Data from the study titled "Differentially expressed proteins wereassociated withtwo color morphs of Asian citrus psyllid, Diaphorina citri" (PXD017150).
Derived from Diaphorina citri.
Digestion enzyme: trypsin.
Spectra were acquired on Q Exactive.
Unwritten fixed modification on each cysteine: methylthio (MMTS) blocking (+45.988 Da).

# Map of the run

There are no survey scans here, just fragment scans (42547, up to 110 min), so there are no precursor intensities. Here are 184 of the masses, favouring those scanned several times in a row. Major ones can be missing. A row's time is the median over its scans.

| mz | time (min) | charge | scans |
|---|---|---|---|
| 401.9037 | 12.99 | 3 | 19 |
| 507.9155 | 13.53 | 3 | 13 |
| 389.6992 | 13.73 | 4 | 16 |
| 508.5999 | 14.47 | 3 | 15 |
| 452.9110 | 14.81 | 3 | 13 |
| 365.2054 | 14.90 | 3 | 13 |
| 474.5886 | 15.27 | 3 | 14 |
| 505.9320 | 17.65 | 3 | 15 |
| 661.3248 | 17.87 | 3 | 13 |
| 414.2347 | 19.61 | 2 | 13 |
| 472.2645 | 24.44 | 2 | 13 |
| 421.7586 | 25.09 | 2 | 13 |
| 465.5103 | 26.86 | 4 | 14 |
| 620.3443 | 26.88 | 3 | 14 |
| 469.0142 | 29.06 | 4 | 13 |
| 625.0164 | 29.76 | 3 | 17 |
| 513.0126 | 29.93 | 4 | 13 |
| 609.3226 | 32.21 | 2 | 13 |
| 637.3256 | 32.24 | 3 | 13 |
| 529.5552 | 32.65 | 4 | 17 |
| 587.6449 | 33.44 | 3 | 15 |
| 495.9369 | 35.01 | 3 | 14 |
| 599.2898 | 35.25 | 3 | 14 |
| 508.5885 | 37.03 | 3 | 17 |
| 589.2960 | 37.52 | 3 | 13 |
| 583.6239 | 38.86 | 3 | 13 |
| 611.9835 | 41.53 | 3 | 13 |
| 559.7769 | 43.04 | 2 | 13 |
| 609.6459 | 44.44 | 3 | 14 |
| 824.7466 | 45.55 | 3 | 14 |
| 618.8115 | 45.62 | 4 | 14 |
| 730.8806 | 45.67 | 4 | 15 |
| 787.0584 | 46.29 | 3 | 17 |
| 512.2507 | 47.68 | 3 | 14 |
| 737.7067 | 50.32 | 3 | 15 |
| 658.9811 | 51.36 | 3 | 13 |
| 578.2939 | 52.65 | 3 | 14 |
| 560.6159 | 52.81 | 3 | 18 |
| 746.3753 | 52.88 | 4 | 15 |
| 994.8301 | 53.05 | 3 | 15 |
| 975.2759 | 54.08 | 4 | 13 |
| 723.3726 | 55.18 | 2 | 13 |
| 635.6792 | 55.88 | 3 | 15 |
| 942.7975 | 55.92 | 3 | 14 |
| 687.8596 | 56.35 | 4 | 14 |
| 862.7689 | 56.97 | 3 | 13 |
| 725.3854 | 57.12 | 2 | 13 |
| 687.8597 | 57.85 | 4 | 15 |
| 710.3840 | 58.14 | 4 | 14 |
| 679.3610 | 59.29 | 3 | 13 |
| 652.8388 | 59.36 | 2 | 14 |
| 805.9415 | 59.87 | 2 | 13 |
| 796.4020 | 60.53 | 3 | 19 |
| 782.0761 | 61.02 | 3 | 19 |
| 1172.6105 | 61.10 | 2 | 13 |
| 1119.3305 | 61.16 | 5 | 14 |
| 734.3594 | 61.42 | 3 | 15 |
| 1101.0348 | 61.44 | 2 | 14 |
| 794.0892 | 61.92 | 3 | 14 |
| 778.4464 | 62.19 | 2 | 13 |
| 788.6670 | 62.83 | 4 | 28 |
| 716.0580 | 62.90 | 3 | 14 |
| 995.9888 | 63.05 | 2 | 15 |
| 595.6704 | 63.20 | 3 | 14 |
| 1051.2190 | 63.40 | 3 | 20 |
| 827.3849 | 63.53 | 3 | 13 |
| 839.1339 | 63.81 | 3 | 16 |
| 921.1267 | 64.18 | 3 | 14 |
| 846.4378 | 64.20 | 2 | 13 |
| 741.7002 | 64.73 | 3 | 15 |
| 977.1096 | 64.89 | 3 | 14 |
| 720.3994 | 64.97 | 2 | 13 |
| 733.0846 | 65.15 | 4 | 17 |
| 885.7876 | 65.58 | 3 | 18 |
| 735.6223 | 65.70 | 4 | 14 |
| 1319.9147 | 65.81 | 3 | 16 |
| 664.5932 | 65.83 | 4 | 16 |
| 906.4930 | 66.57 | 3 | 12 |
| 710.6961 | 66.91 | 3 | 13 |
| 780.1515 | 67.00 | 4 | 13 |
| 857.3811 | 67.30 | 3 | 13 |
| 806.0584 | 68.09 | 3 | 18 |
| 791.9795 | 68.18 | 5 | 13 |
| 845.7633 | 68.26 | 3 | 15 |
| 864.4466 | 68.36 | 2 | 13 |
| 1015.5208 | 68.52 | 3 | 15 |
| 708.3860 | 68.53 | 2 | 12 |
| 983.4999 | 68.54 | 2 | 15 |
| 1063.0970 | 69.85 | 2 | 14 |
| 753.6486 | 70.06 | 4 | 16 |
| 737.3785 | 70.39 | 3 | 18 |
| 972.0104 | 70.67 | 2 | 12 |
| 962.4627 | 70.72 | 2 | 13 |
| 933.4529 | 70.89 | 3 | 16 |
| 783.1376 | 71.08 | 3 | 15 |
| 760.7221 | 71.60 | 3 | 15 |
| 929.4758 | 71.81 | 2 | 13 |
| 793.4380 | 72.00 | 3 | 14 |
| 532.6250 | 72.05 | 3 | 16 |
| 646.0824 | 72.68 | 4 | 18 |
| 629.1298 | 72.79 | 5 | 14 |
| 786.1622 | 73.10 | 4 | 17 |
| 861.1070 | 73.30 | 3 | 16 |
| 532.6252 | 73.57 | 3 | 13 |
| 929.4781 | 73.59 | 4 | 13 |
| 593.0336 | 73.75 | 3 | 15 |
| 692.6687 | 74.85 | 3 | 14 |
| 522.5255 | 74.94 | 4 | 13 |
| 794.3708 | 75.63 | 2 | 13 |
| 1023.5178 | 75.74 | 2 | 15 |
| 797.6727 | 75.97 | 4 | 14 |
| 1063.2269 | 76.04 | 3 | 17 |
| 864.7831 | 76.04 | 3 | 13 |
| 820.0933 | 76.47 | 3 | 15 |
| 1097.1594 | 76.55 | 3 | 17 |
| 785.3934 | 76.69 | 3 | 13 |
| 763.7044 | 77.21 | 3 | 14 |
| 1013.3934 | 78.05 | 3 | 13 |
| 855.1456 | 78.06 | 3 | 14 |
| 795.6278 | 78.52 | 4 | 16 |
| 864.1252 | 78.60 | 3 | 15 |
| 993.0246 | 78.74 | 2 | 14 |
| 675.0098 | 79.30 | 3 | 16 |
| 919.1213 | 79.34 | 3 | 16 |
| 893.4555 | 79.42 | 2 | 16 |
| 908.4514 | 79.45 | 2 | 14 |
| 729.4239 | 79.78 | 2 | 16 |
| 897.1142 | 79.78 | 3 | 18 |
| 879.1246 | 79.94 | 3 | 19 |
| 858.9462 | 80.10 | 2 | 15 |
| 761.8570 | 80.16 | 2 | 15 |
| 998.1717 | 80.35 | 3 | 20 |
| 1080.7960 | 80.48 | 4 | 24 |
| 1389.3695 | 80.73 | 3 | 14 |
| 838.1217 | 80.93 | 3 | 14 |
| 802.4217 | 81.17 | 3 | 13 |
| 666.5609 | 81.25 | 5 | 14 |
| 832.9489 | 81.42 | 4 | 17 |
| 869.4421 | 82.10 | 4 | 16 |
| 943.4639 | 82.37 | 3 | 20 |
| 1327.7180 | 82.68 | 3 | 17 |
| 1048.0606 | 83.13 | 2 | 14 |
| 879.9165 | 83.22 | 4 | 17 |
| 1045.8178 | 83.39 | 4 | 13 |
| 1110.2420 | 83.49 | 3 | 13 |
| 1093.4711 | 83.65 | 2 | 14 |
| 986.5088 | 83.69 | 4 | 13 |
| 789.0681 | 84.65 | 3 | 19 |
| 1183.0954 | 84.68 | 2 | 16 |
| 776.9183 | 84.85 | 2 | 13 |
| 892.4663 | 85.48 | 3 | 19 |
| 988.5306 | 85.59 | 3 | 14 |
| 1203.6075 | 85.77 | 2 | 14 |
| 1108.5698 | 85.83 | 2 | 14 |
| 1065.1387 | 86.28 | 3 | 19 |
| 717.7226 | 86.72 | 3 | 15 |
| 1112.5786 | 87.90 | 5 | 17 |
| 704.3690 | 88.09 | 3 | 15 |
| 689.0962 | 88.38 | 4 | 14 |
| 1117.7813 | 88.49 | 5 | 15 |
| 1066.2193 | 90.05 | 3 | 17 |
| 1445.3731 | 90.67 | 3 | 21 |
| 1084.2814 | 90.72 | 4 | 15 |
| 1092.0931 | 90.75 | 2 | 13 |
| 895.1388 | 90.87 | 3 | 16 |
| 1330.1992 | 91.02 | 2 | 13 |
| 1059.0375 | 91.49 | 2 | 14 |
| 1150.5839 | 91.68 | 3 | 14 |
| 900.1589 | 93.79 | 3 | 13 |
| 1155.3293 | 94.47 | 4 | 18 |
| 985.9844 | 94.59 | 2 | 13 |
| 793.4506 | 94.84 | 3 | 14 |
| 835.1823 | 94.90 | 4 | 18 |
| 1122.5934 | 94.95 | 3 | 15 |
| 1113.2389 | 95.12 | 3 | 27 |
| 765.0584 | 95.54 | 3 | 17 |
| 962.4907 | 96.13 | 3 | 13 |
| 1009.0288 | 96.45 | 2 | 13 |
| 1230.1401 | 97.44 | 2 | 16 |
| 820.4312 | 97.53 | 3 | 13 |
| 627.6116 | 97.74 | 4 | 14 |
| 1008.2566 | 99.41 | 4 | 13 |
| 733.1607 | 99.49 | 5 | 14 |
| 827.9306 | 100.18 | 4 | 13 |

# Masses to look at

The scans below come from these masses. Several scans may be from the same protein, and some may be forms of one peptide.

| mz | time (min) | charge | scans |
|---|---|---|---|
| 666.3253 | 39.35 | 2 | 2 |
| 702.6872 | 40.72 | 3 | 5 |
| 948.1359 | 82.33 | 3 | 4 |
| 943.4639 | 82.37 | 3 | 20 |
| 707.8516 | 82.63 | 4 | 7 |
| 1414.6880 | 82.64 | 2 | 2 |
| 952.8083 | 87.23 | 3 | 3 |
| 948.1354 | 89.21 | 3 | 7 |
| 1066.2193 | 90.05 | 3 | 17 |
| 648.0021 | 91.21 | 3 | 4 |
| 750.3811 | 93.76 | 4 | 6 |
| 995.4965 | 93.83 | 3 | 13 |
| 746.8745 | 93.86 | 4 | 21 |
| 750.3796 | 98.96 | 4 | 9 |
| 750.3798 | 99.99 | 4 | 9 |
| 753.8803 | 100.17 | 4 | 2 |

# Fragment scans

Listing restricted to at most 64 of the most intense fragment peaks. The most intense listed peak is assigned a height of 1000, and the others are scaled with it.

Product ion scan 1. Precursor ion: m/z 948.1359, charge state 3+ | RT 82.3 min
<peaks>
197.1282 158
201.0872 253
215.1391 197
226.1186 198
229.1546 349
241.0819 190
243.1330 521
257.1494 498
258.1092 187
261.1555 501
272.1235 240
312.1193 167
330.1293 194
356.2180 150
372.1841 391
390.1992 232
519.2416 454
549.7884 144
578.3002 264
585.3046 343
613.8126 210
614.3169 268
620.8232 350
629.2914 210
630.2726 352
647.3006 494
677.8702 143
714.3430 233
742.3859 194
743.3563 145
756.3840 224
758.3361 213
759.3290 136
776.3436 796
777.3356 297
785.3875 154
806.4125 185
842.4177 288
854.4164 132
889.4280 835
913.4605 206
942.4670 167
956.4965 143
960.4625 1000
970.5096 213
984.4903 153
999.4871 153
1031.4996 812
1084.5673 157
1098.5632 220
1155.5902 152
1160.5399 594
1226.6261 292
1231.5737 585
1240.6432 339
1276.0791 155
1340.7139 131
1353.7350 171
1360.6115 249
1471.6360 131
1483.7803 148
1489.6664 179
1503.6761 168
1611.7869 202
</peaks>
Assignments: [(261.1555, "y2 +NK"), (390.1992, "y3 +E"), (519.2416, "y4 +E"), (647.3006, "y5 +Q"), (776.3436, "y6 +E"), (889.4280, "y7 +L"), (960.4625, "y8 +A"), (1031.4996, "y9 +A"), (1160.5399, "y10 +E"), (1231.5737, "y11 +A"), (1360.6115, "y12 +E"), (1489.6664, "y13 +E"), (257.1494, "b2 +LE(me)"), (356.2180, "b3 +V"), (970.5096, "b8"), (1098.5632, "b9 +Q"), (549.7884, "b9++"), (585.3046, "b10++ +A"), (1240.6432, "b11 +A"), (620.8232, "b11++"), (1353.7350, "b12 +L"), (806.4125, "b14++ +EE"), (372.1841, "y3-H2O"), (629.2914, "y5-H2O"), (630.2726, "y5-NH3"), (758.3361, "y6-H2O"), (984.4903, "y18-H2O++"), (229.1546, "a2"), (942.4670, "parent-NH3+++"), (201.0872, "int. EA"), (215.1391, "int. E(me)V-CO"), (243.1330, "int. E(me)V"), (258.1092, "int. EQ"), (272.1235, "int. AEA"), (312.1193, "int. EEA-H2O"), (330.1293, "int. EEA")]
Rank 1: LE(me)VEKDELQAALEEAEAALEQEENK (confidence 0.80)
Source protein: Myosin heavy chain, muscle-like (LOC103512418, A0A3Q0IZQ4), if the peptide is right

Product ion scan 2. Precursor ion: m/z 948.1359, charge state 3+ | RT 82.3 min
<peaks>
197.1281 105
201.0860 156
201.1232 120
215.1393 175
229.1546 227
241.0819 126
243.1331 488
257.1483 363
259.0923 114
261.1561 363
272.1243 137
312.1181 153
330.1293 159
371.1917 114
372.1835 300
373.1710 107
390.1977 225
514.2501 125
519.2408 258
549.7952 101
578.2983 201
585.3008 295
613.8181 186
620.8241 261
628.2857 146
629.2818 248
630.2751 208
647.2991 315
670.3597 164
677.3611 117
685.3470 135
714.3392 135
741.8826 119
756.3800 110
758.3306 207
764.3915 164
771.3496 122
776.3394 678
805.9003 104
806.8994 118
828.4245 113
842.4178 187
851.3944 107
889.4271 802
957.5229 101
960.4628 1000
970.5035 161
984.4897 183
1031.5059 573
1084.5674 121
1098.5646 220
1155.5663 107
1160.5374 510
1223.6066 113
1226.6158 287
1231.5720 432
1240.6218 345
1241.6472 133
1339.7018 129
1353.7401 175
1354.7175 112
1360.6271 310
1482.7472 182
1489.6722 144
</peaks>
Assignments: [(261.1561, "y2 +NK"), (390.1977, "y3 +E"), (519.2408, "y4 +E"), (647.2991, "y5 +Q"), (776.3394, "y6 +E"), (889.4271, "y7 +L"), (960.4628, "y8 +A"), (1031.5059, "y9 +A"), (1160.5374, "y10 +E"), (1231.5720, "y11 +A"), (1360.6271, "y12 +E"), (1489.6722, "y13 +E"), (243.1331, "b2 +LE"), (970.5035, "b8"), (1098.5646, "b9 +Q"), (549.7952, "b9++"), (585.3008, "b10++ +A"), (1240.6218, "b11 +A"), (620.8241, "b11++"), (1353.7401, "b12 +L"), (677.3611, "b12++"), (1482.7472, "b13 +E"), (741.8826, "b13++"), (372.1835, "y3-H2O"), (373.1710, "y3-NH3"), (629.2818, "y5-H2O"), (630.2751, "y5-NH3"), (758.3306, "y6-H2O"), (984.4897, "y18-H2O++"), (1223.6066, "b11-NH3"), (215.1393, "a2"), (201.0860, "int. EA"), (241.0819, "int. EE-H2O"), (259.0923, "int. EE"), (272.1243, "int. AEA"), (312.1181, "int. EEA-H2O"), (330.1293, "int. EEA"), (371.1917, "int. ELQ")]
Rank 1: LEVE(me)KDELQAALEEAEAALEQEENK (confidence 0.25) / LEVEKDE(me)LQAALEEAEAALEQEENK (confidence 0.25) / LE(me)VEKDELQAALEEAEAALEQEENK (confidence 0.25) / LEVEKD(me)ELQAALEEAEAALEQEENK (confidence 0.10)
Source protein: Myosin heavy chain, muscle-like (LOC103512418, A0A3Q0IZQ4)

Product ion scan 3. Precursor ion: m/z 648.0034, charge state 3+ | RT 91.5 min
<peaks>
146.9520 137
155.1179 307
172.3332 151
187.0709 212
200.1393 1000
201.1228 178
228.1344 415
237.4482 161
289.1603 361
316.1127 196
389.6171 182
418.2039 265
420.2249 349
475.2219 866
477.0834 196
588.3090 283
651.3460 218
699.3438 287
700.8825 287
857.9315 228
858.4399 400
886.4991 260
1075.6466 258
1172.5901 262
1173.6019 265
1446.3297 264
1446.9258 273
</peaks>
Assignments: [(289.1603, "y3 +GGR"), (418.2039, "y4 +E"), (475.2219, "y5 +G"), (588.3090, "y6 +I"), (1172.5901, "y11"), (857.9315, "y16++"), (228.1344, "b2 +NL"), (699.3438, "y7-NH3"), (200.1393, "a2"), (187.0709, "int. AD"), (316.1127, "int. ADE"), (858.4399, "y16++ isotope"), (1173.6019, "y11 isotope")]
Rank 1: NLADEVKDLLDQIGEGGR (confidence 0.90)
Source protein: Myosin heavy chain, muscle-like (LOC103512418, A0A3Q0IZQ4)

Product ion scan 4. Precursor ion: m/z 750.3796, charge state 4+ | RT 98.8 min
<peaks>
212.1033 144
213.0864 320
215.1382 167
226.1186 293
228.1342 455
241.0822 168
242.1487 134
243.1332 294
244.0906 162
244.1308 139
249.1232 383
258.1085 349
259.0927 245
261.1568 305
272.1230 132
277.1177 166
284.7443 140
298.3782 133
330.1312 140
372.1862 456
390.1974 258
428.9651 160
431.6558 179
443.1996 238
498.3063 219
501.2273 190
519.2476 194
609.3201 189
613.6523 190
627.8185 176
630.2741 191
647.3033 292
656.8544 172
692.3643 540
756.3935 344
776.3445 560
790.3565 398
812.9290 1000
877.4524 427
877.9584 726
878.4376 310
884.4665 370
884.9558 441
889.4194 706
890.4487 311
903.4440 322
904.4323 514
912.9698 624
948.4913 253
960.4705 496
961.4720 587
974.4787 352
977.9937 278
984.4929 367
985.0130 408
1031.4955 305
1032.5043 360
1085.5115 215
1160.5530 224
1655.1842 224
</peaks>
Assignments: [(261.1568, "y2 +NK"), (390.1974, "y3 +E"), (519.2476, "y4 +E"), (647.3033, "y5 +Q"), (776.3445, "y6 +E"), (889.4194, "y7 +L"), (960.4705, "y8 +A"), (1031.4955, "y9 +A"), (498.3063, "b4"), (812.9290, "b14++"), (877.4524, "b15++ +E"), (912.9698, "b16++ +A"), (984.4929, "b17++ +E(me)"), (244.1308, "y2-NH3"), (372.1862, "y3-H2O"), (501.2273, "y4-H2O"), (630.2741, "y5-NH3"), (330.1312, "int. EEA"), (877.9584, "b15++ isotope"), (961.4720, "y8 isotope"), (1032.5043, "y9 isotope")]
Rank 1: RLEVEKDELQAALEEAE(me)AALEQEENK (confidence 0.25) / RLEVEKDELQAALEE(me)AEAALEQEENK (confidence 0.10)
Source protein: Myosin heavy chain, muscle-like (LOC103512418, A0A3Q0IZQ4), if the peptide is right

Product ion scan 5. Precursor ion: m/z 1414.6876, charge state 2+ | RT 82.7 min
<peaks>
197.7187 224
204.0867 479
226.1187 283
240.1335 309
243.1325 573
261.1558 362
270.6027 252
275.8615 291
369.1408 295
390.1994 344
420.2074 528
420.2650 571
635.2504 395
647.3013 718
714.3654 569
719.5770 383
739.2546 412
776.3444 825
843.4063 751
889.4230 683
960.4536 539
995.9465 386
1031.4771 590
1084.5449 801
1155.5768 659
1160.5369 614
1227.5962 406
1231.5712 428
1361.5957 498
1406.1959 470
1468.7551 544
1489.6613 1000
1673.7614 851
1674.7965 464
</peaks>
Assignments: [(261.1558, "y2 +NK"), (390.1994, "y3 +E"), (647.3013, "y5 +QE"), (776.3444, "y6 +E"), (889.4230, "y7 +L"), (960.4536, "y8 +A"), (1160.5369, "y10 +EA"), (1231.5712, "y11 +A"), (1489.6613, "y13 +EE"), (1673.7614, "y15 +AL"), (243.1325, "b2 +LE"), (714.3654, "b6"), (843.4063, "b7 +E"), (1084.5449, "b9 +LQ"), (1155.5768, "b10 +A"), (1468.7551, "b13 +ALE"), (1406.1959, "parent-NH3++")]
Rank 1: LEVEKDELQAALEEAEAALEQEENK (confidence 0.99)
Source protein: Myosin heavy chain, muscle-like (LOC103512418, A0A3Q0IZQ4)

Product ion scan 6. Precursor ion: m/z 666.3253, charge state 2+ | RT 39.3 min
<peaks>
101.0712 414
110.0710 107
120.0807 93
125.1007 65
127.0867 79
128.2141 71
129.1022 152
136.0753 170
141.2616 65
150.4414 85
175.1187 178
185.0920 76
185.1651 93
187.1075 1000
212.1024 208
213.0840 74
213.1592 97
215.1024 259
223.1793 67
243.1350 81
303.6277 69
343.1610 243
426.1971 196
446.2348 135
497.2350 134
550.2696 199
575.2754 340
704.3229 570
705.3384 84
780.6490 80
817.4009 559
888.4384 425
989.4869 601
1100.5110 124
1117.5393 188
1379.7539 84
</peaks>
Assignments: [(175.1187, "y1 +R"), (446.2348, "y3 +E(me)Q"), (575.2754, "y4 +E"), (704.3229, "y5 +E"), (817.4009, "y6 +L"), (888.4384, "y7 +A"), (989.4869, "y8 +T"), (1117.5393, "y9 +Q"), (215.1024, "b2 +DV"), (343.1610, "b3 +Q"), (1100.5110, "y9-NH3"), (550.2696, "y9-H2O++"), (426.1971, "b4-H2O"), (497.2350, "b5-H2O"), (187.1075, "a2"), (243.1350, "int. LE"), (101.0712, "imm(Q)")]
Rank 1: DVQTALEEE(me)QR (confidence 0.85)
Source protein: Myosin heavy chain, muscle-like (LOC103512418, A0A3Q0IZQ4)

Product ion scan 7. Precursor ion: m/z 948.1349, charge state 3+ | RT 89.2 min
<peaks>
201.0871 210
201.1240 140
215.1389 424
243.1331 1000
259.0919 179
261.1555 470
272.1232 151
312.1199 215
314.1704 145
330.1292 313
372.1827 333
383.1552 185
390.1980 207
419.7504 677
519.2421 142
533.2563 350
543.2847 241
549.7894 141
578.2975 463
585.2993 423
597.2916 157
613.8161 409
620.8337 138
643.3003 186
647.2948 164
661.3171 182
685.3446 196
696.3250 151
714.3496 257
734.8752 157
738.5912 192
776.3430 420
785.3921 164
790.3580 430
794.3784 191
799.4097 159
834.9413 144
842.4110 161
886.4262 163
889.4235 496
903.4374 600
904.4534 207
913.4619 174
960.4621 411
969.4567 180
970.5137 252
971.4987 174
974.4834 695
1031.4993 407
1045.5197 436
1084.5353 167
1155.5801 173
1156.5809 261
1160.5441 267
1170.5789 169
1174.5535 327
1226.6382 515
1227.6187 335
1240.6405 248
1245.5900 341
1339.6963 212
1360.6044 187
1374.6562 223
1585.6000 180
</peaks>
Assignments: [(261.1555, "y2 +NK"), (390.1980, "y3 +E"), (533.2563, "y4 +E(me)"), (661.3171, "y5 +Q"), (790.3580, "y6 +E"), (903.4374, "y7 +L"), (974.4834, "y8 +A"), (1045.5197, "y9 +A"), (1174.5535, "y10 +E"), (1245.5900, "y11 +A"), (1374.6562, "y12 +E"), (243.1331, "b2 +LE"), (1084.5353, "b9"), (1155.5801, "b10 +A"), (578.2975, "b10++"), (1226.6382, "b11 +A"), (613.8161, "b11++"), (1339.6963, "b12 +L"), (734.8752, "b13++ +E"), (799.4097, "b14++ +E"), (372.1827, "y3-H2O"), (643.3003, "y5-H2O"), (886.4262, "y7-NH3"), (215.1389, "a2"), (201.0871, "int. EA"), (259.0919, "int. EE"), (272.1232, "int. QE(me)"), (312.1199, "int. EEA-H2O"), (314.1704, "int. ALE"), (330.1292, "int. EEA")]
Rank 1: LEVEKDELQAALEEAEAALEQE(me)ENK (confidence 0.50) / LEVEKDELQAALEEAE(me)AALEQEENK (confidence 0.30) / LEVEKDELQAALEEAEAALE(me)QEENK (confidence 0.05)
Source protein: Myosin heavy chain, muscle-like (LOC103512418, A0A3Q0IZQ4)

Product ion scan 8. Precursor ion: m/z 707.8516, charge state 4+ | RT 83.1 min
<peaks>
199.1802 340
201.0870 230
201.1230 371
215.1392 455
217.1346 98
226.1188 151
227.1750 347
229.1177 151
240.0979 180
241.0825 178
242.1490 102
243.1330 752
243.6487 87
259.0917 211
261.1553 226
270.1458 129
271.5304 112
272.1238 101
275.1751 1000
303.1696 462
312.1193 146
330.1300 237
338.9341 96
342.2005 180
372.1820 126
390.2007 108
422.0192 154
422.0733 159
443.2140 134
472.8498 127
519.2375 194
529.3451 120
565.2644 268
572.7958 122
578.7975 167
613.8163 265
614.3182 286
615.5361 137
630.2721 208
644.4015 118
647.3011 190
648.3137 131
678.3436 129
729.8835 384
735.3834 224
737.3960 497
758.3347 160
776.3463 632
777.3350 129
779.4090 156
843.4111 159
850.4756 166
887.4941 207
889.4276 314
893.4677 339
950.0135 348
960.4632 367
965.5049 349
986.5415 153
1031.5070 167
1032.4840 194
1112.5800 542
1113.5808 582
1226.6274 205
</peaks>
The same neutral mass as scan 5, at another charge and at about the same time. The peaks in common include that scan's b2, b7, y2, y3, y5, y6, y7 and y8.
Assignments: [(261.1553, "y2 +NK"), (390.2007, "y3 +E"), (519.2375, "y4 +E"), (647.3011, "y5 +Q"), (776.3463, "y6 +E"), (889.4276, "y7 +L"), (960.4632, "y8 +A"), (1031.5070, "y9 +A"), (243.1330, "b2 +LE"), (342.2005, "b3 +V"), (843.4111, "b7"), (1226.6274, "b11"), (613.8163, "b11++"), (372.1820, "y3-H2O"), (630.2721, "y5-NH3"), (758.3347, "y6-H2O"), (215.1392, "a2"), (272.1238, "int. AEA"), (312.1193, "int. EEA-H2O"), (330.1300, "int. EEA"), (443.2140, "int. ALEE"), (614.3182, "b11++ isotope")]
Rank 1: LEVEKDELQAALEEAEAALEQEENK (confidence 0.99)
Source protein: Myosin heavy chain, muscle-like (LOC103512418, A0A3Q0IZQ4)

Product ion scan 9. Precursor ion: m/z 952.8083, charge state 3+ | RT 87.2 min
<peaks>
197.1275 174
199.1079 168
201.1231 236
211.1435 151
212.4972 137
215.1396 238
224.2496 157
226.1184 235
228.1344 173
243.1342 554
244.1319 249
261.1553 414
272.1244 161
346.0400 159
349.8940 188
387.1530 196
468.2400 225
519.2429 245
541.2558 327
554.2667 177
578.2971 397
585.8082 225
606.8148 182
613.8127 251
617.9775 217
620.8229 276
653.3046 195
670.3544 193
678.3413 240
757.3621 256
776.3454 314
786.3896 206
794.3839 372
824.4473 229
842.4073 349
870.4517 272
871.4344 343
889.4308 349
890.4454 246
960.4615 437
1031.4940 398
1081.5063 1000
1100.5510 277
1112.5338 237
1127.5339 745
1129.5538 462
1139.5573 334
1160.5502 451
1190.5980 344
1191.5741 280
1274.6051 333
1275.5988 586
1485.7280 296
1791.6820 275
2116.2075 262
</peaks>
Relative to scan 8, this peptide measures about 28.03 Da heavier. Recurring here: scan 8's b2, b11++, y2, y4, y6, y7, y8 and y9.
Assignments: [(261.1553, "y2 +NK"), (519.2429, "y4 +EE"), (776.3454, "y6 +EQ"), (889.4308, "y7 +L"), (960.4615, "y8 +A"), (1031.4940, "y9 +A"), (1160.5502, "y10 +E"), (1129.5538, "y20++"), (243.1342, "b2 +LE"), (578.2971, "b10++"), (613.8127, "b11++ +A"), (670.3544, "b12++ +L"), (244.1319, "y2-NH3"), (842.4073, "y15-H2O++"), (215.1396, "a2"), (272.1244, "int. AEA"), (387.1530, "int. EQE")]
Rank 1: LEVEKDELQAALE(me)E(me)AEAALEQEENK (confidence 0.65)
Source protein: Myosin heavy chain, muscle-like (LOC103512418, A0A3Q0IZQ4), if the peptide is right

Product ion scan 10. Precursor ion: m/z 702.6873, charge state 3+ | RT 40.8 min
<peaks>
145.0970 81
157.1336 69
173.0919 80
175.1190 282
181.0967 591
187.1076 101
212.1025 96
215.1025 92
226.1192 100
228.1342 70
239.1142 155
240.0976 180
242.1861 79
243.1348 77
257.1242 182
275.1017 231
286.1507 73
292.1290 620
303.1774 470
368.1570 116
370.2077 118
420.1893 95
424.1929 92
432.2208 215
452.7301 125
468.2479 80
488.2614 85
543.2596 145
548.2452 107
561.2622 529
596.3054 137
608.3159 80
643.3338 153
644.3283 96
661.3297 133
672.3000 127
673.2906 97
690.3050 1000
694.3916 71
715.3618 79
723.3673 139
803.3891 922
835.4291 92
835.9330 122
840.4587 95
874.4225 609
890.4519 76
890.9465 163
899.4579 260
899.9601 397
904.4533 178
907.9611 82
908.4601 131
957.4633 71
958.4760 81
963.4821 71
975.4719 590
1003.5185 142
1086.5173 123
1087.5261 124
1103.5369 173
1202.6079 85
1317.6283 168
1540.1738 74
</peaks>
Assignments: [(175.1190, "y1 +R"), (303.1774, "y2 +Q"), (432.2208, "y3 +E"), (561.2622, "y4 +E"), (690.3050, "y5 +E"), (803.3891, "y6 +L"), (874.4225, "y7 +A"), (975.4719, "y8 +T"), (1103.5369, "y9 +Q"), (1202.6079, "y10 +V"), (1317.6283, "y11 +D"), (723.3673, "y12++ +K"), (907.9611, "y15++ +QQL"), (292.1290, "b2 +YQ"), (420.1893, "b3 +Q"), (548.2452, "b4 +Q"), (661.3297, "b5 +L"), (904.4533, "b7 +KD"), (452.7301, "b7++"), (1003.5185, "b8 +V"), (286.1507, "y2-NH3"), (672.3000, "y5-H2O"), (957.4633, "y8-H2O"), (1086.5173, "y9-NH3"), (835.4291, "y14-NH3++"), (899.4579, "y15-NH3++"), (963.4821, "y16-NH3++"), (275.1017, "b2-NH3"), (643.3338, "b11-H2O++"), (145.0970, "int. TA-CO"), (173.0919, "int. TA"), (187.1076, "int. DV-CO"), (215.1025, "int. DV"), (228.1342, "int. VQ"), (242.1861, "int. LK"), (243.1348, "int. LE"), (257.1242, "int. QQ"), (370.2077, "int. QQL"), (835.9330, "y14-NH3++ isotope"), (899.9601, "y15-NH3++ isotope"), (908.4601, "y15++ isotope"), (1087.5261, "y9-NH3 isotope")]
Rank 1: YQQQLKDVQTALEEEQR (confidence 0.99)
Source protein: Myosin heavy chain, muscle-like (LOC103512418, A0A3Q0IZQ4)

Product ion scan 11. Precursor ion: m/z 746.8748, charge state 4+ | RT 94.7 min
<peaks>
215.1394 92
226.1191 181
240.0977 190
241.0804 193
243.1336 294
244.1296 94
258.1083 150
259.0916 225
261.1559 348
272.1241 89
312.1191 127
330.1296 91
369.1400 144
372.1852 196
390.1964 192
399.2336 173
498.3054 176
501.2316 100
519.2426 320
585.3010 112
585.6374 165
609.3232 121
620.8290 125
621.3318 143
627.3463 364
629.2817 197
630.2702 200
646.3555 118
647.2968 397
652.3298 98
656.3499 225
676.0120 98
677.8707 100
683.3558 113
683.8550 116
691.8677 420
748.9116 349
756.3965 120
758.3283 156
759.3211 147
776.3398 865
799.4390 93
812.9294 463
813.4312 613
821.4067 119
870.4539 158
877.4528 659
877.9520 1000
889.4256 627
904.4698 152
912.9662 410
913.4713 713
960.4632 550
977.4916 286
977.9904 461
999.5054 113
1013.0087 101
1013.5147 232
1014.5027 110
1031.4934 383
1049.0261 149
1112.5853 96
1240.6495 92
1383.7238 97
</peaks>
Relative to scan 8, the neutral mass is about 156.09 Da heavier. Shared peaks include that scan's y2, y3, y4, y5, y6, y7, y8 and y9. Moved by the same mass, divided by the ion's charge: scan 8's b2 to 399.2336 (b3 here), b3 to 498.3054 (b4 here), b7 to 999.5054 (b8 here), b11++ to 691.8677 (b12++ here).
Assignments: [(261.1559, "y2 +NK"), (390.1964, "y3 +E"), (519.2426, "y4 +E"), (647.2968, "y5 +Q"), (776.3398, "y6 +E"), (889.4256, "y7 +L"), (960.4632, "y8 +A"), (1031.4934, "y9 +A"), (399.2336, "b3 +RLE"), (498.3054, "b4 +V"), (627.3463, "b5 +E"), (870.4539, "b7 +KD"), (999.5054, "b8 +E"), (1112.5853, "b9 +L"), (1240.6495, "b10 +Q"), (620.8290, "b10++"), (656.3499, "b11++ +A"), (691.8677, "b12++ +A"), (812.9294, "b14++ +LE"), (877.4528, "b15++ +E"), (585.3010, "b15+++"), (912.9662, "b16++ +A"), (977.4916, "b17++ +E"), (1013.0087, "b18++ +A"), (244.1296, "y2-NH3"), (372.1852, "y3-H2O"), (501.2316, "y4-H2O"), (629.2817, "y5-H2O"), (630.2702, "y5-NH3"), (758.3283, "y6-H2O"), (759.3211, "y6-NH3"), (683.3558, "b12-NH3++"), (904.4698, "b16-NH3++"), (215.1394, "int. LE-CO"), (240.0977, "int. EQ-H2O"), (241.0804, "int. EE-H2O"), (243.1336, "int. LE"), (258.1083, "int. EQ"), (259.0916, "int. EE"), (272.1241, "int. AEA"), (312.1191, "int. EEA-H2O"), (330.1296, "int. EEA"), (585.6374, "b15+++ isotope"), (621.3318, "b10++ isotope"), (683.8550, "b12-NH3++ isotope"), (813.4312, "b14++ isotope"), (877.9520, "b15++ isotope"), (913.4713, "b16++ isotope"), (977.9904, "b17++ isotope"), (1013.5147, "b18++ isotope")]
Rank 1: RLEVEKDELQAALEEAEAALEQEENK (confidence 0.99)
Source protein: Myosin heavy chain, muscle-like (LOC103512418, A0A3Q0IZQ4)

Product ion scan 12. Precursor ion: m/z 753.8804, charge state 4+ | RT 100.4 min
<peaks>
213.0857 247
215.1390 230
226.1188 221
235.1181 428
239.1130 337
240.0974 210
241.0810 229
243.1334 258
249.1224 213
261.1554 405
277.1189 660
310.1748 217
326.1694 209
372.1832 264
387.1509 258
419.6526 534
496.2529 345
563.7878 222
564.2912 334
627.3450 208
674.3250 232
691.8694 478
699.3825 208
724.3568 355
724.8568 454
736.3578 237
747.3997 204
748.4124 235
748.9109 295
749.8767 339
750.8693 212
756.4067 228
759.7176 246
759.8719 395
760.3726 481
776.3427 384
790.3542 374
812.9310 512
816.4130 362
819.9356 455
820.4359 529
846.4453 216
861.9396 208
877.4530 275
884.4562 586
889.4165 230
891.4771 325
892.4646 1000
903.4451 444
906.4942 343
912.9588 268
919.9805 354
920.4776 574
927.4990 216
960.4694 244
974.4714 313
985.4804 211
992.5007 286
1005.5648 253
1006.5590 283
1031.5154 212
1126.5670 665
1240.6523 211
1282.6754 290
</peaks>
Assignments: no ion series assigned
Rank 1: unassigned

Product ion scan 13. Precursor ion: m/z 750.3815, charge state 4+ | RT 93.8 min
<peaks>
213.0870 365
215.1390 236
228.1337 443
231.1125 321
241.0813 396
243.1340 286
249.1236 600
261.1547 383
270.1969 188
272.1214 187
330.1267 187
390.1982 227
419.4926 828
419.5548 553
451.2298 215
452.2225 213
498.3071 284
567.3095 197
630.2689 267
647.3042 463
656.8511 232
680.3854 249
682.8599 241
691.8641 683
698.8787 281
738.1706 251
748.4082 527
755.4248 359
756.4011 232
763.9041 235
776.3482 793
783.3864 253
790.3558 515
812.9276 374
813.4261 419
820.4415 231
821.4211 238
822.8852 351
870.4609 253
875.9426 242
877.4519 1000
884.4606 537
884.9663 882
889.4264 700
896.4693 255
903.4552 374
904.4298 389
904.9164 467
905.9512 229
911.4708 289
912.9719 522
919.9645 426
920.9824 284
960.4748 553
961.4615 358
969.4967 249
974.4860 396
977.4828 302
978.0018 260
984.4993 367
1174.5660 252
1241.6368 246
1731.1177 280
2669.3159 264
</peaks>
Against scan 11, the neutral mass is about 14.03 Da heavier. Recurring here: scan 11's b15++, b16++, y2, y3, y5, y6, y7 and y8. Shifted by that mass, divided by the ion's charge: that scan's b17++ to 984.4993.
Assignments: [(261.1547, "y2 +NK"), (390.1982, "y3 +E"), (647.3042, "y5 +QE"), (776.3482, "y6 +E"), (889.4264, "y7 +L"), (960.4748, "y8 +A"), (1174.5660, "y10 +E(me)A"), (270.1969, "b2 +RL"), (498.3071, "b4 +EV"), (870.4609, "b7 +EKD"), (691.8641, "b12++"), (748.4082, "b13++ +L"), (812.9276, "b14++ +E"), (877.4519, "b15++ +E"), (912.9719, "b16++ +A"), (984.4993, "b17++ +E(me)"), (630.2689, "y5-NH3"), (682.8599, "b12-H2O++"), (330.1267, "int. EEA"), (813.4261, "b14++ isotope")]
Rank 1: RLEVEKDELQAALEEAE(me)AALEQEENK (confidence 0.55) / RLEVEKDELQAALEEAEAALE(me)QEENK (confidence 0.30)
Source protein: Myosin heavy chain, muscle-like (LOC103512418, A0A3Q0IZQ4)

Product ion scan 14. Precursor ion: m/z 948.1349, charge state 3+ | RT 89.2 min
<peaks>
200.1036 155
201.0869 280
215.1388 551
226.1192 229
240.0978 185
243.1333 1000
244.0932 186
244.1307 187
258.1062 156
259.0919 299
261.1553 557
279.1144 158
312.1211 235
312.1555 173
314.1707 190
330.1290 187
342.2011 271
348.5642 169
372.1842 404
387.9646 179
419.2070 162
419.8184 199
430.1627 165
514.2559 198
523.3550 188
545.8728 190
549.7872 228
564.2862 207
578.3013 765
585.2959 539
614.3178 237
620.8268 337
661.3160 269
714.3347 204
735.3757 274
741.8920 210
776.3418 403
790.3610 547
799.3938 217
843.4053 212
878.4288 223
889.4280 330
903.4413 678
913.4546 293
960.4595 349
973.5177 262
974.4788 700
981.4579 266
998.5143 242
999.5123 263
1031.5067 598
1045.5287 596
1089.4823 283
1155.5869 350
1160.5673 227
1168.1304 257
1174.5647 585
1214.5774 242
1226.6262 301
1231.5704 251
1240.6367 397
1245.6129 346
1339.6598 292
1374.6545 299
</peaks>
Against scan 8, the neutral mass is about 14.01 Da heavier. Recurring here: that scan's b2, b3, b7, b11 and y2. Moved by the same mass: scan 8's y5 to 661.3160, y6 to 790.3610, y7 to 903.4413, y8 to 974.4788, y9 to 1045.5287.
Assignments: [(261.1553, "y2 +NK"), (661.3160, "y5 +QE(me)E"), (790.3610, "y6 +E"), (903.4413, "y7 +L"), (974.4788, "y8 +A"), (1045.5287, "y9 +A"), (1174.5647, "y10 +E"), (1245.6129, "y11 +A"), (1374.6545, "y12 +E"), (243.1333, "b2 +LE"), (342.2011, "b3 +V"), (843.4053, "b7"), (1155.5869, "b10 +LQA"), (578.3013, "b10++"), (1226.6262, "b11 +A"), (799.3938, "b14++ +LEE"), (244.1307, "y2-NH3"), (372.1842, "y3-H2O"), (514.2559, "y9-H2O++"), (1339.6598, "b24-H2O++"), (215.1388, "a2"), (200.1036, "int. QA"), (201.0869, "int. EA"), (240.0978, "int. EQ-H2O"), (244.0932, "int. EN"), (258.1062, "int. EQ"), (259.0919, "int. EE"), (312.1211, "int. EEA-H2O"), (314.1707, "int. ALE"), (330.1290, "int. EEA")]
Rank 1: LEVEKDELQAALEEAEAALEQE(me)ENK (confidence 0.65) / LEVEKDELQAALEEAEAALEQEE(me)NK (confidence 0.20)
Source protein: Myosin heavy chain, muscle-like (LOC103512418, A0A3Q0IZQ4)

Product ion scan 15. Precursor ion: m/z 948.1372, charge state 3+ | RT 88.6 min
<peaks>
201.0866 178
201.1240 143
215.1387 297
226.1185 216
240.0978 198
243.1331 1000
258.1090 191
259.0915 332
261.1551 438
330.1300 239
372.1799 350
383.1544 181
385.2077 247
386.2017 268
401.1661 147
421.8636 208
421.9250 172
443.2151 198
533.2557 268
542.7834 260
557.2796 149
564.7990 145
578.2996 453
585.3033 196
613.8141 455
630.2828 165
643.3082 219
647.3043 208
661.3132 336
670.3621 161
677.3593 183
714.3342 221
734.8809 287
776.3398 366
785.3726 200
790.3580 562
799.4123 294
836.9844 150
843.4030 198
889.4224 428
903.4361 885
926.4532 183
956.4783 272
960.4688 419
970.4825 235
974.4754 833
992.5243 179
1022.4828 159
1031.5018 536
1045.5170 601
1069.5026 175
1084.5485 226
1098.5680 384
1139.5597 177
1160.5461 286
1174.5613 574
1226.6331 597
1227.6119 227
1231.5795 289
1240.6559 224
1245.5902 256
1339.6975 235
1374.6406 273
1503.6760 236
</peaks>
Relative to scan 8, this peptide measures about 14.01 Da heavier. Shared peaks include scan 8's b2, b7, b11, b11++ and y2. Shifted by that mass: that scan's y4 to 533.2557, y5 to 661.3132, y6 to 790.3580, y7 to 903.4361, y8 to 974.4754.
Assignments: [(261.1551, "y2 +NK"), (533.2557, "y4 +EE(me)"), (661.3132, "y5 +Q"), (790.3580, "y6 +E"), (903.4361, "y7 +L"), (974.4754, "y8 +A"), (1045.5170, "y9 +A"), (1174.5613, "y10 +E"), (1245.5902, "y11 +A"), (1374.6406, "y12 +E"), (1503.6760, "y13 +E"), (243.1331, "b2 +LE"), (843.4030, "b7"), (956.4783, "b8 +L"), (1084.5485, "b9 +Q"), (542.7834, "b9++"), (578.2996, "b10++ +A"), (1226.6331, "b11 +A"), (613.8141, "b11++"), (1339.6975, "b12 +L"), (670.3621, "b12++"), (734.8809, "b13++ +E"), (799.4123, "b14++ +E"), (970.4825, "b18++"), (386.2017, "y3-H2O"), (643.3082, "y5-H2O"), (443.2151, "y7-H2O++"), (926.4532, "b17-NH3++"), (215.1387, "a2"), (201.0866, "int. EA"), (240.0978, "int. EQ-H2O"), (258.1090, "int. EQ"), (259.0915, "int. EE"), (330.1300, "int. EEA"), (383.1544, "int. QEE(me)-H2O"), (385.2077, "int. AALE"), (401.1661, "int. QEE(me)")]
Rank 1: LEVEKDELQAALEEAEAALEQEE(me)NK (confidence 0.65) / LEVEKDELQAALEEAEAALEQE(me)ENK (confidence 0.25)
Source protein: Myosin heavy chain, muscle-like (LOC103512418, A0A3Q0IZQ4)

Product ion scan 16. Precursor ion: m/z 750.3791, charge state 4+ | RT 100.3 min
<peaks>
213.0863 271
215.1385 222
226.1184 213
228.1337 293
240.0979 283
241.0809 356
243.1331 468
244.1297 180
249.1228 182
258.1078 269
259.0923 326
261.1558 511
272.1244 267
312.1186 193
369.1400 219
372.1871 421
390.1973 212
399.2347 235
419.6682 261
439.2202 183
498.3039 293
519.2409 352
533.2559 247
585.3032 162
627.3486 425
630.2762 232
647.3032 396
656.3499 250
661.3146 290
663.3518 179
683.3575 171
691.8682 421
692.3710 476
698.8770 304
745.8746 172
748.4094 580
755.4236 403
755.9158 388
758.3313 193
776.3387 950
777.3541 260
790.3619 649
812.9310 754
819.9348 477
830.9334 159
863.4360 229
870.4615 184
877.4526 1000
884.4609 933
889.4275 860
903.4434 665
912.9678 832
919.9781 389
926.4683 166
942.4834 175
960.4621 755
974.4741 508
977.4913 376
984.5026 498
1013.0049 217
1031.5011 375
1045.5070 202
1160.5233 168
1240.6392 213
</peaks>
Assignments: no ion series assigned
Rank 1: no confident match

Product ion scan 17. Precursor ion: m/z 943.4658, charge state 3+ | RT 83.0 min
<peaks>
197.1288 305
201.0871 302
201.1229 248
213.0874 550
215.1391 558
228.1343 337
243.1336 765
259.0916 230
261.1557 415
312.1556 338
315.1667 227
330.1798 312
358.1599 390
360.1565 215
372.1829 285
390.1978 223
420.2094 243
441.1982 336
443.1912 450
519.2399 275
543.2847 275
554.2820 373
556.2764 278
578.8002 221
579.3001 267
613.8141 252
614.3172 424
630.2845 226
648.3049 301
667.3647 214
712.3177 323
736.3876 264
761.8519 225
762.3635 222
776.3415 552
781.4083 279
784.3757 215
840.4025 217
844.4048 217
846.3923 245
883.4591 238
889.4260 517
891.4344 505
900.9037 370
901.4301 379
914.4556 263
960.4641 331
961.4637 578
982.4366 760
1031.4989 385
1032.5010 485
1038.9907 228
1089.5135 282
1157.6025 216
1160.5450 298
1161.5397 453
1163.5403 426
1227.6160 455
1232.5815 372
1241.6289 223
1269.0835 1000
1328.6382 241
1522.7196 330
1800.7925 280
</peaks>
Same neutral mass as scan 8, in a different charge state and at about the same time. The peaks in common include that scan's b11++, y2, y3, y4, y6, y7, y8 and y9.
Assignments: [(261.1557, "y2 +NK"), (390.1978, "y3 +E"), (519.2399, "y4 +E"), (776.3415, "y6 +EQ"), (889.4260, "y7 +L"), (960.4641, "y8 +A"), (1031.4989, "y9 +A"), (1160.5450, "y10 +E"), (243.1336, "b2 +LE"), (613.8141, "b11++"), (961.4637, "b18-H2O++"), (215.1391, "a2"), (358.1599, "int. EVE"), (1032.5010, "y9 isotope")]
Rank 1: LEVEKDELQAALEEAEAALEQEENK (confidence 0.90)
Source protein: Myosin heavy chain, muscle-like (LOC103512418, A0A3Q0IZQ4)

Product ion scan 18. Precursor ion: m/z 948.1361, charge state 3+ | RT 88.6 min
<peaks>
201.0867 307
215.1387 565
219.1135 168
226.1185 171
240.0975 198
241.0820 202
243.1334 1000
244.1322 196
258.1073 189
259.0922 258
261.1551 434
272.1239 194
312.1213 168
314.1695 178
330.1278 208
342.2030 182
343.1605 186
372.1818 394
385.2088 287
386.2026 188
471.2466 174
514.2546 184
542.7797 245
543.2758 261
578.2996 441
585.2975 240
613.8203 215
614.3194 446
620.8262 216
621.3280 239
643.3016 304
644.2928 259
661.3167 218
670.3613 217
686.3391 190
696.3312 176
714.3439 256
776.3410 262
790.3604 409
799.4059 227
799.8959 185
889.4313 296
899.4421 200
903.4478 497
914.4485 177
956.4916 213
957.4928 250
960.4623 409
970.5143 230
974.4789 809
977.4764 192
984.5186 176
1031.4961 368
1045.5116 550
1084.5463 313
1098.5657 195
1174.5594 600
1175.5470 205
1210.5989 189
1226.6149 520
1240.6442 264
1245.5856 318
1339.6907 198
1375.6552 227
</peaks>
Compared with scan 8, the neutral mass is about 14.01 Da heavier. Shared peaks include that scan's b2, b3, b11, b11++ and y2. Moved by the same mass: that scan's y5 to 661.3167, y6 to 790.3604, y7 to 903.4478, y8 to 974.4789, y9 to 1045.5116.
Assignments: [(261.1551, "y2 +NK"), (661.3167, "y5 +QEE(me)"), (790.3604, "y6 +E"), (903.4478, "y7 +L"), (974.4789, "y8 +A"), (1045.5116, "y9 +A"), (1174.5594, "y10 +E"), (1245.5856, "y11 +A"), (243.1334, "b2 +LE"), (342.2030, "b3 +V"), (471.2466, "b4 +E"), (956.4916, "b8"), (1084.5463, "b9 +Q"), (542.7797, "b9++"), (578.2996, "b10++ +A"), (1226.6149, "b11 +A"), (613.8203, "b11++"), (1339.6907, "b12 +L"), (670.3613, "b12++"), (799.4059, "b14++ +EE"), (899.4421, "b16++ +AE"), (244.1322, "y2-NH3"), (386.2026, "y3-H2O"), (643.3016, "y5-H2O"), (644.2928, "y5-NH3"), (514.2546, "y9-H2O++"), (799.8959, "y14-H2O++"), (215.1387, "a2"), (201.0867, "int. EA"), (240.0975, "int. EQ-H2O"), (241.0820, "int. EE-H2O"), (258.1073, "int. EQ"), (259.0922, "int. EE"), (272.1239, "int. AEA"), (312.1213, "int. EEA-H2O"), (314.1695, "int. ALE"), (330.1278, "int. EEA"), (343.1605, "int. AEAA"), (385.2088, "int. AALE"), (957.4928, "b8 isotope")]
Rank 1: LEVEKDELQAALEEAEAALEQEE(me)NK (confidence 0.70) / LEVEKDELQAALEEAEAALEQE(me)ENK (confidence 0.20)
Source protein: Myosin heavy chain, muscle-like (LOC103512418, A0A3Q0IZQ4)

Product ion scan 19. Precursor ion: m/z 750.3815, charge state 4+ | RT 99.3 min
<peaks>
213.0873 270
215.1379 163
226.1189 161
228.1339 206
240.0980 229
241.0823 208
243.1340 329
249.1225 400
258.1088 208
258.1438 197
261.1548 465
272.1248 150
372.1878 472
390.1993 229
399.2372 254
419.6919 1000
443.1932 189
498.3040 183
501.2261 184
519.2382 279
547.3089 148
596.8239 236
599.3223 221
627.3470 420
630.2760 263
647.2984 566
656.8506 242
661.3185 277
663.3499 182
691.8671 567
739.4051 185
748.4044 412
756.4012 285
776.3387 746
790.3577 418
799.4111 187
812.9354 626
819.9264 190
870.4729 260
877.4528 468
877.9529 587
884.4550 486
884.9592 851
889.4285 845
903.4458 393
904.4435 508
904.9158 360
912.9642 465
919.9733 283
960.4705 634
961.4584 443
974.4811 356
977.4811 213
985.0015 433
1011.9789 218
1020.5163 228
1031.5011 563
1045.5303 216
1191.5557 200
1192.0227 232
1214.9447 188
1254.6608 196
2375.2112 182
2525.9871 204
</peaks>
Compared with scan 11, the neutral mass is about 14.03 Da heavier. Recurring here: scan 11's b14++, b15++, b16++, b17++, y2, y3, y4 and y5. Shifted by that mass: that scan's y6 to 790.3577, y7 to 903.4458, y8 to 974.4811, y9 to 1045.5303.
Assignments: [(261.1548, "y2 +NK"), (390.1993, "y3 +E"), (519.2382, "y4 +E"), (647.2984, "y5 +Q"), (790.3577, "y6 +E(me)"), (903.4458, "y7 +L"), (974.4811, "y8 +A"), (1045.5303, "y9 +A"), (399.2372, "b3 +RLE"), (498.3040, "b4 +V"), (627.3470, "b5 +E"), (870.4729, "b7 +KD"), (691.8671, "b12++"), (748.4044, "b13++ +L"), (812.9354, "b14++ +E"), (877.4528, "b15++ +E"), (912.9642, "b16++ +A"), (977.4811, "b17++ +E"), (372.1878, "y3-H2O"), (501.2261, "y4-H2O"), (630.2760, "y5-NH3"), (739.4051, "b13-H2O++"), (904.4435, "b16-NH3++"), (272.1248, "int. AEA"), (877.9529, "b15++ isotope")]
Rank 1: RLEVEKDELQAALEEAEAALE(me)QEENK (confidence 0.50) / RLEVEKDELQAALEEAE(me)AALEQEENK (confidence 0.25) / RLEVEKDELQAALEE(me)AEAALEQEENK (confidence 0.10)
Source protein: Myosin heavy chain, muscle-like (LOC103512418, A0A3Q0IZQ4)

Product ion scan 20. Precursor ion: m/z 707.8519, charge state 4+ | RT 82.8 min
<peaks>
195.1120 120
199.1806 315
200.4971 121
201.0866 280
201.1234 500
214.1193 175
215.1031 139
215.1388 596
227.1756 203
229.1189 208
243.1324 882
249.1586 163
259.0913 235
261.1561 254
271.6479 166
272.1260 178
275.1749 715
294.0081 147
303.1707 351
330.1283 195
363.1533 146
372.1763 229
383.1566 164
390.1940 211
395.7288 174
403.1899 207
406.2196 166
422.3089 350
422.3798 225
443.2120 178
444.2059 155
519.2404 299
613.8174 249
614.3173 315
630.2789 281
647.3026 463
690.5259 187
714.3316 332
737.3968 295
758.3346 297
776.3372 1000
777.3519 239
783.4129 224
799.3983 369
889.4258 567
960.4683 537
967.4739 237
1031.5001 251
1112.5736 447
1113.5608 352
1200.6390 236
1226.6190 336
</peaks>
The same precursor as scan 8 and at about the same time. Shared peaks include that scan's y2, y3, y4, y5, y6, y7, y8 and y9.
Assignments: [(261.1561, "y2 +NK"), (390.1940, "y3 +E"), (519.2404, "y4 +E"), (647.3026, "y5 +Q"), (776.3372, "y6 +E"), (889.4258, "y7 +L"), (960.4683, "y8 +A"), (1031.5001, "y9 +A"), (243.1324, "b2 +LE"), (1226.6190, "b11"), (613.8174, "b11++"), (799.3983, "b14++ +LEE"), (630.2789, "y5-NH3"), (758.3346, "y6-H2O"), (215.1388, "a2"), (201.0866, "int. EA"), (201.1234, "int. EV-CO"), (229.1189, "int. EV"), (259.0913, "int. EE"), (272.1260, "int. AEA"), (330.1283, "int. EEA"), (372.1763, "int. LEE"), (443.2120, "int. ALEE"), (614.3173, "b11++ isotope")]
Rank 1: LEVEKDELQAALEEAEAALEQEENK (confidence 0.90)
Source protein: Myosin heavy chain, muscle-like (LOC103512418, A0A3Q0IZQ4)

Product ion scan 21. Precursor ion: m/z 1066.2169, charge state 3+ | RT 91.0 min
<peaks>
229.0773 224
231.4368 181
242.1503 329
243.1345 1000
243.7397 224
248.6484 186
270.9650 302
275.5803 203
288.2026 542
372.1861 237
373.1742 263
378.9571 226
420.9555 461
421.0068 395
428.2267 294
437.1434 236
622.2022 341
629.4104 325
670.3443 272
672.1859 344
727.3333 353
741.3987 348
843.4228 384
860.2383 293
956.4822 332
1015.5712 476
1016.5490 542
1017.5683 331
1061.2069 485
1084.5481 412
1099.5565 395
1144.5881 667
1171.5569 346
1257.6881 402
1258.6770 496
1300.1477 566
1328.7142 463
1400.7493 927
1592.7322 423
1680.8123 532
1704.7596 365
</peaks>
Against scan 20, this peptide measures about 368.25 Da heavier. Recurring here: that scan's b2. Shifted by that mass: scan 20's y2 to 629.4104 (y5 here), y5 to 1015.5712 (y8 here), y6 to 1144.5881 (y9 here), y7 to 1257.6881 (y10 here), y8 to 1328.7142 (y11 here).
Assignments: [(288.2026, "y2 +LR"), (629.4104, "y5 +NKV"), (1015.5712, "y8 +QEE"), (1144.5881, "y9 +E"), (1257.6881, "y10 +L"), (1328.7142, "y11 +A"), (243.1345, "b2 +LE"), (843.4228, "b7"), (956.4822, "b8 +L"), (1084.5481, "b9 +Q"), (372.1861, "int. ENK"), (373.1742, "int. EKD")]
Rank 1: LEVEKDELQAALEEAEAALEQEENKVLR (confidence 0.90)
Source protein: Myosin heavy chain, muscle-like (LOC103512418, A0A3Q0IZQ4)

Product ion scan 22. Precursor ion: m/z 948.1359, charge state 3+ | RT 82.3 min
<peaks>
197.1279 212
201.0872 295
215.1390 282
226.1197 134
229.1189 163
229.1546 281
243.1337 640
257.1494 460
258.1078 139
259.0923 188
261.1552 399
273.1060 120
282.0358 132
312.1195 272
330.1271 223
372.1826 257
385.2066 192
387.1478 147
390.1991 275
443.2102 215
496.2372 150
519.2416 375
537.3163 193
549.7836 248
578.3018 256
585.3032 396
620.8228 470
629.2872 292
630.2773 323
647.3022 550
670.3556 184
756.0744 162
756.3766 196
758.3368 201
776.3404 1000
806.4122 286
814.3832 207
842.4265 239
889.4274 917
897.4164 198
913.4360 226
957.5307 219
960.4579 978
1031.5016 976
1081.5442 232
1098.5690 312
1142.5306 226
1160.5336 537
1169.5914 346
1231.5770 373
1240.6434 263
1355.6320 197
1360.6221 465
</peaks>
Assignments: [(261.1552, "y2 +NK"), (390.1991, "y3 +E"), (519.2416, "y4 +E"), (647.3022, "y5 +Q"), (776.3404, "y6 +E"), (889.4274, "y7 +L"), (960.4579, "y8 +A"), (1031.5016, "y9 +A"), (1160.5336, "y10 +E"), (1231.5770, "y11 +A"), (1360.6221, "y12 +E"), (257.1494, "b2 +LE(me)"), (1098.5690, "b9"), (549.7836, "b9++"), (1169.5914, "b10 +A"), (585.3032, "b10++"), (1240.6434, "b11 +A"), (620.8228, "b11++"), (806.4122, "b14++ +LEE"), (372.1826, "y3-H2O"), (629.2872, "y5-H2O"), (630.2773, "y5-NH3"), (758.3368, "y6-H2O"), (1142.5306, "y10-H2O"), (1081.5442, "b9-NH3"), (229.1546, "a2"), (201.0872, "int. EA"), (215.1390, "int. E(me)V-CO"), (229.1189, "int. VE"), (243.1337, "int. E(me)V"), (258.1078, "int. EQ"), (259.0923, "int. EE"), (312.1195, "int. EEA-H2O"), (330.1271, "int. EEA"), (385.2066, "int. AALE"), (387.1478, "int. EQE"), (443.2102, "int. ALEE")]
Rank 1: LE(me)VEKDELQAALEEAEAALEQEENK (confidence 0.25) / LEVE(me)KDELQAALEEAEAALEQEENK (confidence 0.25) / LEVEKDE(me)LQAALEEAEAALEQEENK (confidence 0.25) / LEVEKD(me)ELQAALEEAEAALEQEENK (confidence 0.10)
Source protein: Myosin heavy chain, muscle-like (LOC103512418, A0A3Q0IZQ4)

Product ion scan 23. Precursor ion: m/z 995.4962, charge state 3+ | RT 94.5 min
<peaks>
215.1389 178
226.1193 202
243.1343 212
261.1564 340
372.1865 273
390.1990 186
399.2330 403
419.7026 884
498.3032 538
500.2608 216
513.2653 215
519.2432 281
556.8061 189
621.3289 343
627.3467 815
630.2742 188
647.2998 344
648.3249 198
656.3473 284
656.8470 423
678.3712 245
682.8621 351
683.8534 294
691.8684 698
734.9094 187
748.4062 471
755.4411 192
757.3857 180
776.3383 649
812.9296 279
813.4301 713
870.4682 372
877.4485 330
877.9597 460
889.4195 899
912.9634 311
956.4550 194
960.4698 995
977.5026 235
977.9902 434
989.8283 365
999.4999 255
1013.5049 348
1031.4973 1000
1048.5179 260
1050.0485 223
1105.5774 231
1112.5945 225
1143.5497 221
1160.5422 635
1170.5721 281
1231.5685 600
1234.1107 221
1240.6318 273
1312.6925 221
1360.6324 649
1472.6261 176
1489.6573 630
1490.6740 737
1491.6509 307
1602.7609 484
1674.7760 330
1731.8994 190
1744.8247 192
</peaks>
Same neutral mass as scan 11, in a different charge state and at about the same time. Recurring here: that scan's y2, y3, y4, y5, y6, y7, y8 and y9.
Assignments: [(261.1564, "y2 +NK"), (390.1990, "y3 +E"), (519.2432, "y4 +E"), (647.2998, "y5 +Q"), (776.3383, "y6 +E"), (889.4195, "y7 +L"), (960.4698, "y8 +A"), (1031.4973, "y9 +A"), (1160.5422, "y10 +E"), (1231.5685, "y11 +A"), (1360.6324, "y12 +E"), (1489.6573, "y13 +E"), (1602.7609, "y14 +L"), (1744.8247, "y16 +AA"), (399.2330, "b3 +RLE"), (498.3032, "b4 +V"), (627.3467, "b5 +E"), (755.4411, "b6 +K"), (870.4682, "b7 +D"), (999.4999, "b8 +E"), (500.2608, "b8++"), (1112.5945, "b9 +L"), (556.8061, "b9++"), (1240.6318, "b10 +Q"), (656.3473, "b11++ +A"), (691.8684, "b12++ +A"), (748.4062, "b13++ +L"), (812.9296, "b14++ +E"), (877.4485, "b15++ +E"), (912.9634, "b16++ +A"), (977.5026, "b17++ +E"), (1048.5179, "b19++ +AA"), (372.1865, "y3-H2O"), (630.2742, "y5-NH3"), (1013.5049, "y9-H2O"), (1472.6261, "y13-NH3"), (1170.5721, "y21-H2O++"), (682.8621, "b12-H2O++"), (989.8283, "parent-NH3+++"), (215.1389, "int. LE-CO"), (243.1343, "int. LE"), (656.8470, "b11++ isotope")]
Rank 1: RLEVEKDELQAALEEAEAALEQEENK (confidence 0.99)
Source protein: Myosin heavy chain, muscle-like (LOC103512418, A0A3Q0IZQ4)

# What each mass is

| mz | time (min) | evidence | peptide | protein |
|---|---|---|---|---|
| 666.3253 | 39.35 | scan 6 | DVQTALEEE(me)QR | Myosin heavy chain, muscle-like (A0A3Q0IZQ4) |
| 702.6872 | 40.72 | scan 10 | YQQQLKDVQTALEEEQR | Myosin heavy chain, muscle-like (A0A3Q0IZQ4) |
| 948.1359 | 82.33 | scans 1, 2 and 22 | LE(me)VEKDELQAALEEAEAALEQEENK (uncertain) | Myosin heavy chain, muscle-like (A0A3Q0IZQ4), if the peptide is right |
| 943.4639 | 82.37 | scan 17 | LEVEKDELQAALEEAEAALEQEENK | Myosin heavy chain, muscle-like (A0A3Q0IZQ4) |
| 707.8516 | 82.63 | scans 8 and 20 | LEVEKDELQAALEEAEAALEQEENK | Myosin heavy chain, muscle-like (A0A3Q0IZQ4) |
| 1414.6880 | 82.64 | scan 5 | LEVEKDELQAALEEAEAALEQEENK | Myosin heavy chain, muscle-like (A0A3Q0IZQ4) |
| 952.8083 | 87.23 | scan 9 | LEVEKDELQAALE(me)E(me)AEAALEQEENK (uncertain) | Myosin heavy chain, muscle-like (A0A3Q0IZQ4), if the peptide is right |
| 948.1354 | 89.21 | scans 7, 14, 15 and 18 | LEVEKDELQAALEEAEAALEQEE(me)NK (site uncertain) | Myosin heavy chain, muscle-like (A0A3Q0IZQ4) |
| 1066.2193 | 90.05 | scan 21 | LEVEKDELQAALEEAEAALEQEENKVLR | Myosin heavy chain, muscle-like (A0A3Q0IZQ4) |
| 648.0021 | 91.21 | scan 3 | NLADEVKDLLDQIGEGGR | Myosin heavy chain, muscle-like (A0A3Q0IZQ4) |
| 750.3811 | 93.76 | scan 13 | RLEVEKDELQAALEEAE(me)AALEQEENK (site uncertain) | Myosin heavy chain, muscle-like (A0A3Q0IZQ4) |
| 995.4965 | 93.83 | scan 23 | RLEVEKDELQAALEEAEAALEQEENK | Myosin heavy chain, muscle-like (A0A3Q0IZQ4) |
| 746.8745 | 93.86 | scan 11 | RLEVEKDELQAALEEAEAALEQEENK | Myosin heavy chain, muscle-like (A0A3Q0IZQ4) |
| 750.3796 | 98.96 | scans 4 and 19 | RLEVEKDELQAALEEAEAALE(me)QEENK (site uncertain) | Myosin heavy chain, muscle-like (A0A3Q0IZQ4) |
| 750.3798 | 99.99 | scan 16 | unknown | - |
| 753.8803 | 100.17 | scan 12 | unknown | - |

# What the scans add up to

- Scans 2, 3, 5, 6, 7, 8, 10, 11, 13, 14, 15, 17, 18, 19, 20, 21, 22 and 23: 6 peptides of Myosin heavy chain, muscle-like (LOC103512418, A0A3Q0IZQ4). These scans cover residues 810-827, 838-866 and 913-929 of its 1228 residues. Scans 1, 4 and 9 may belong here too.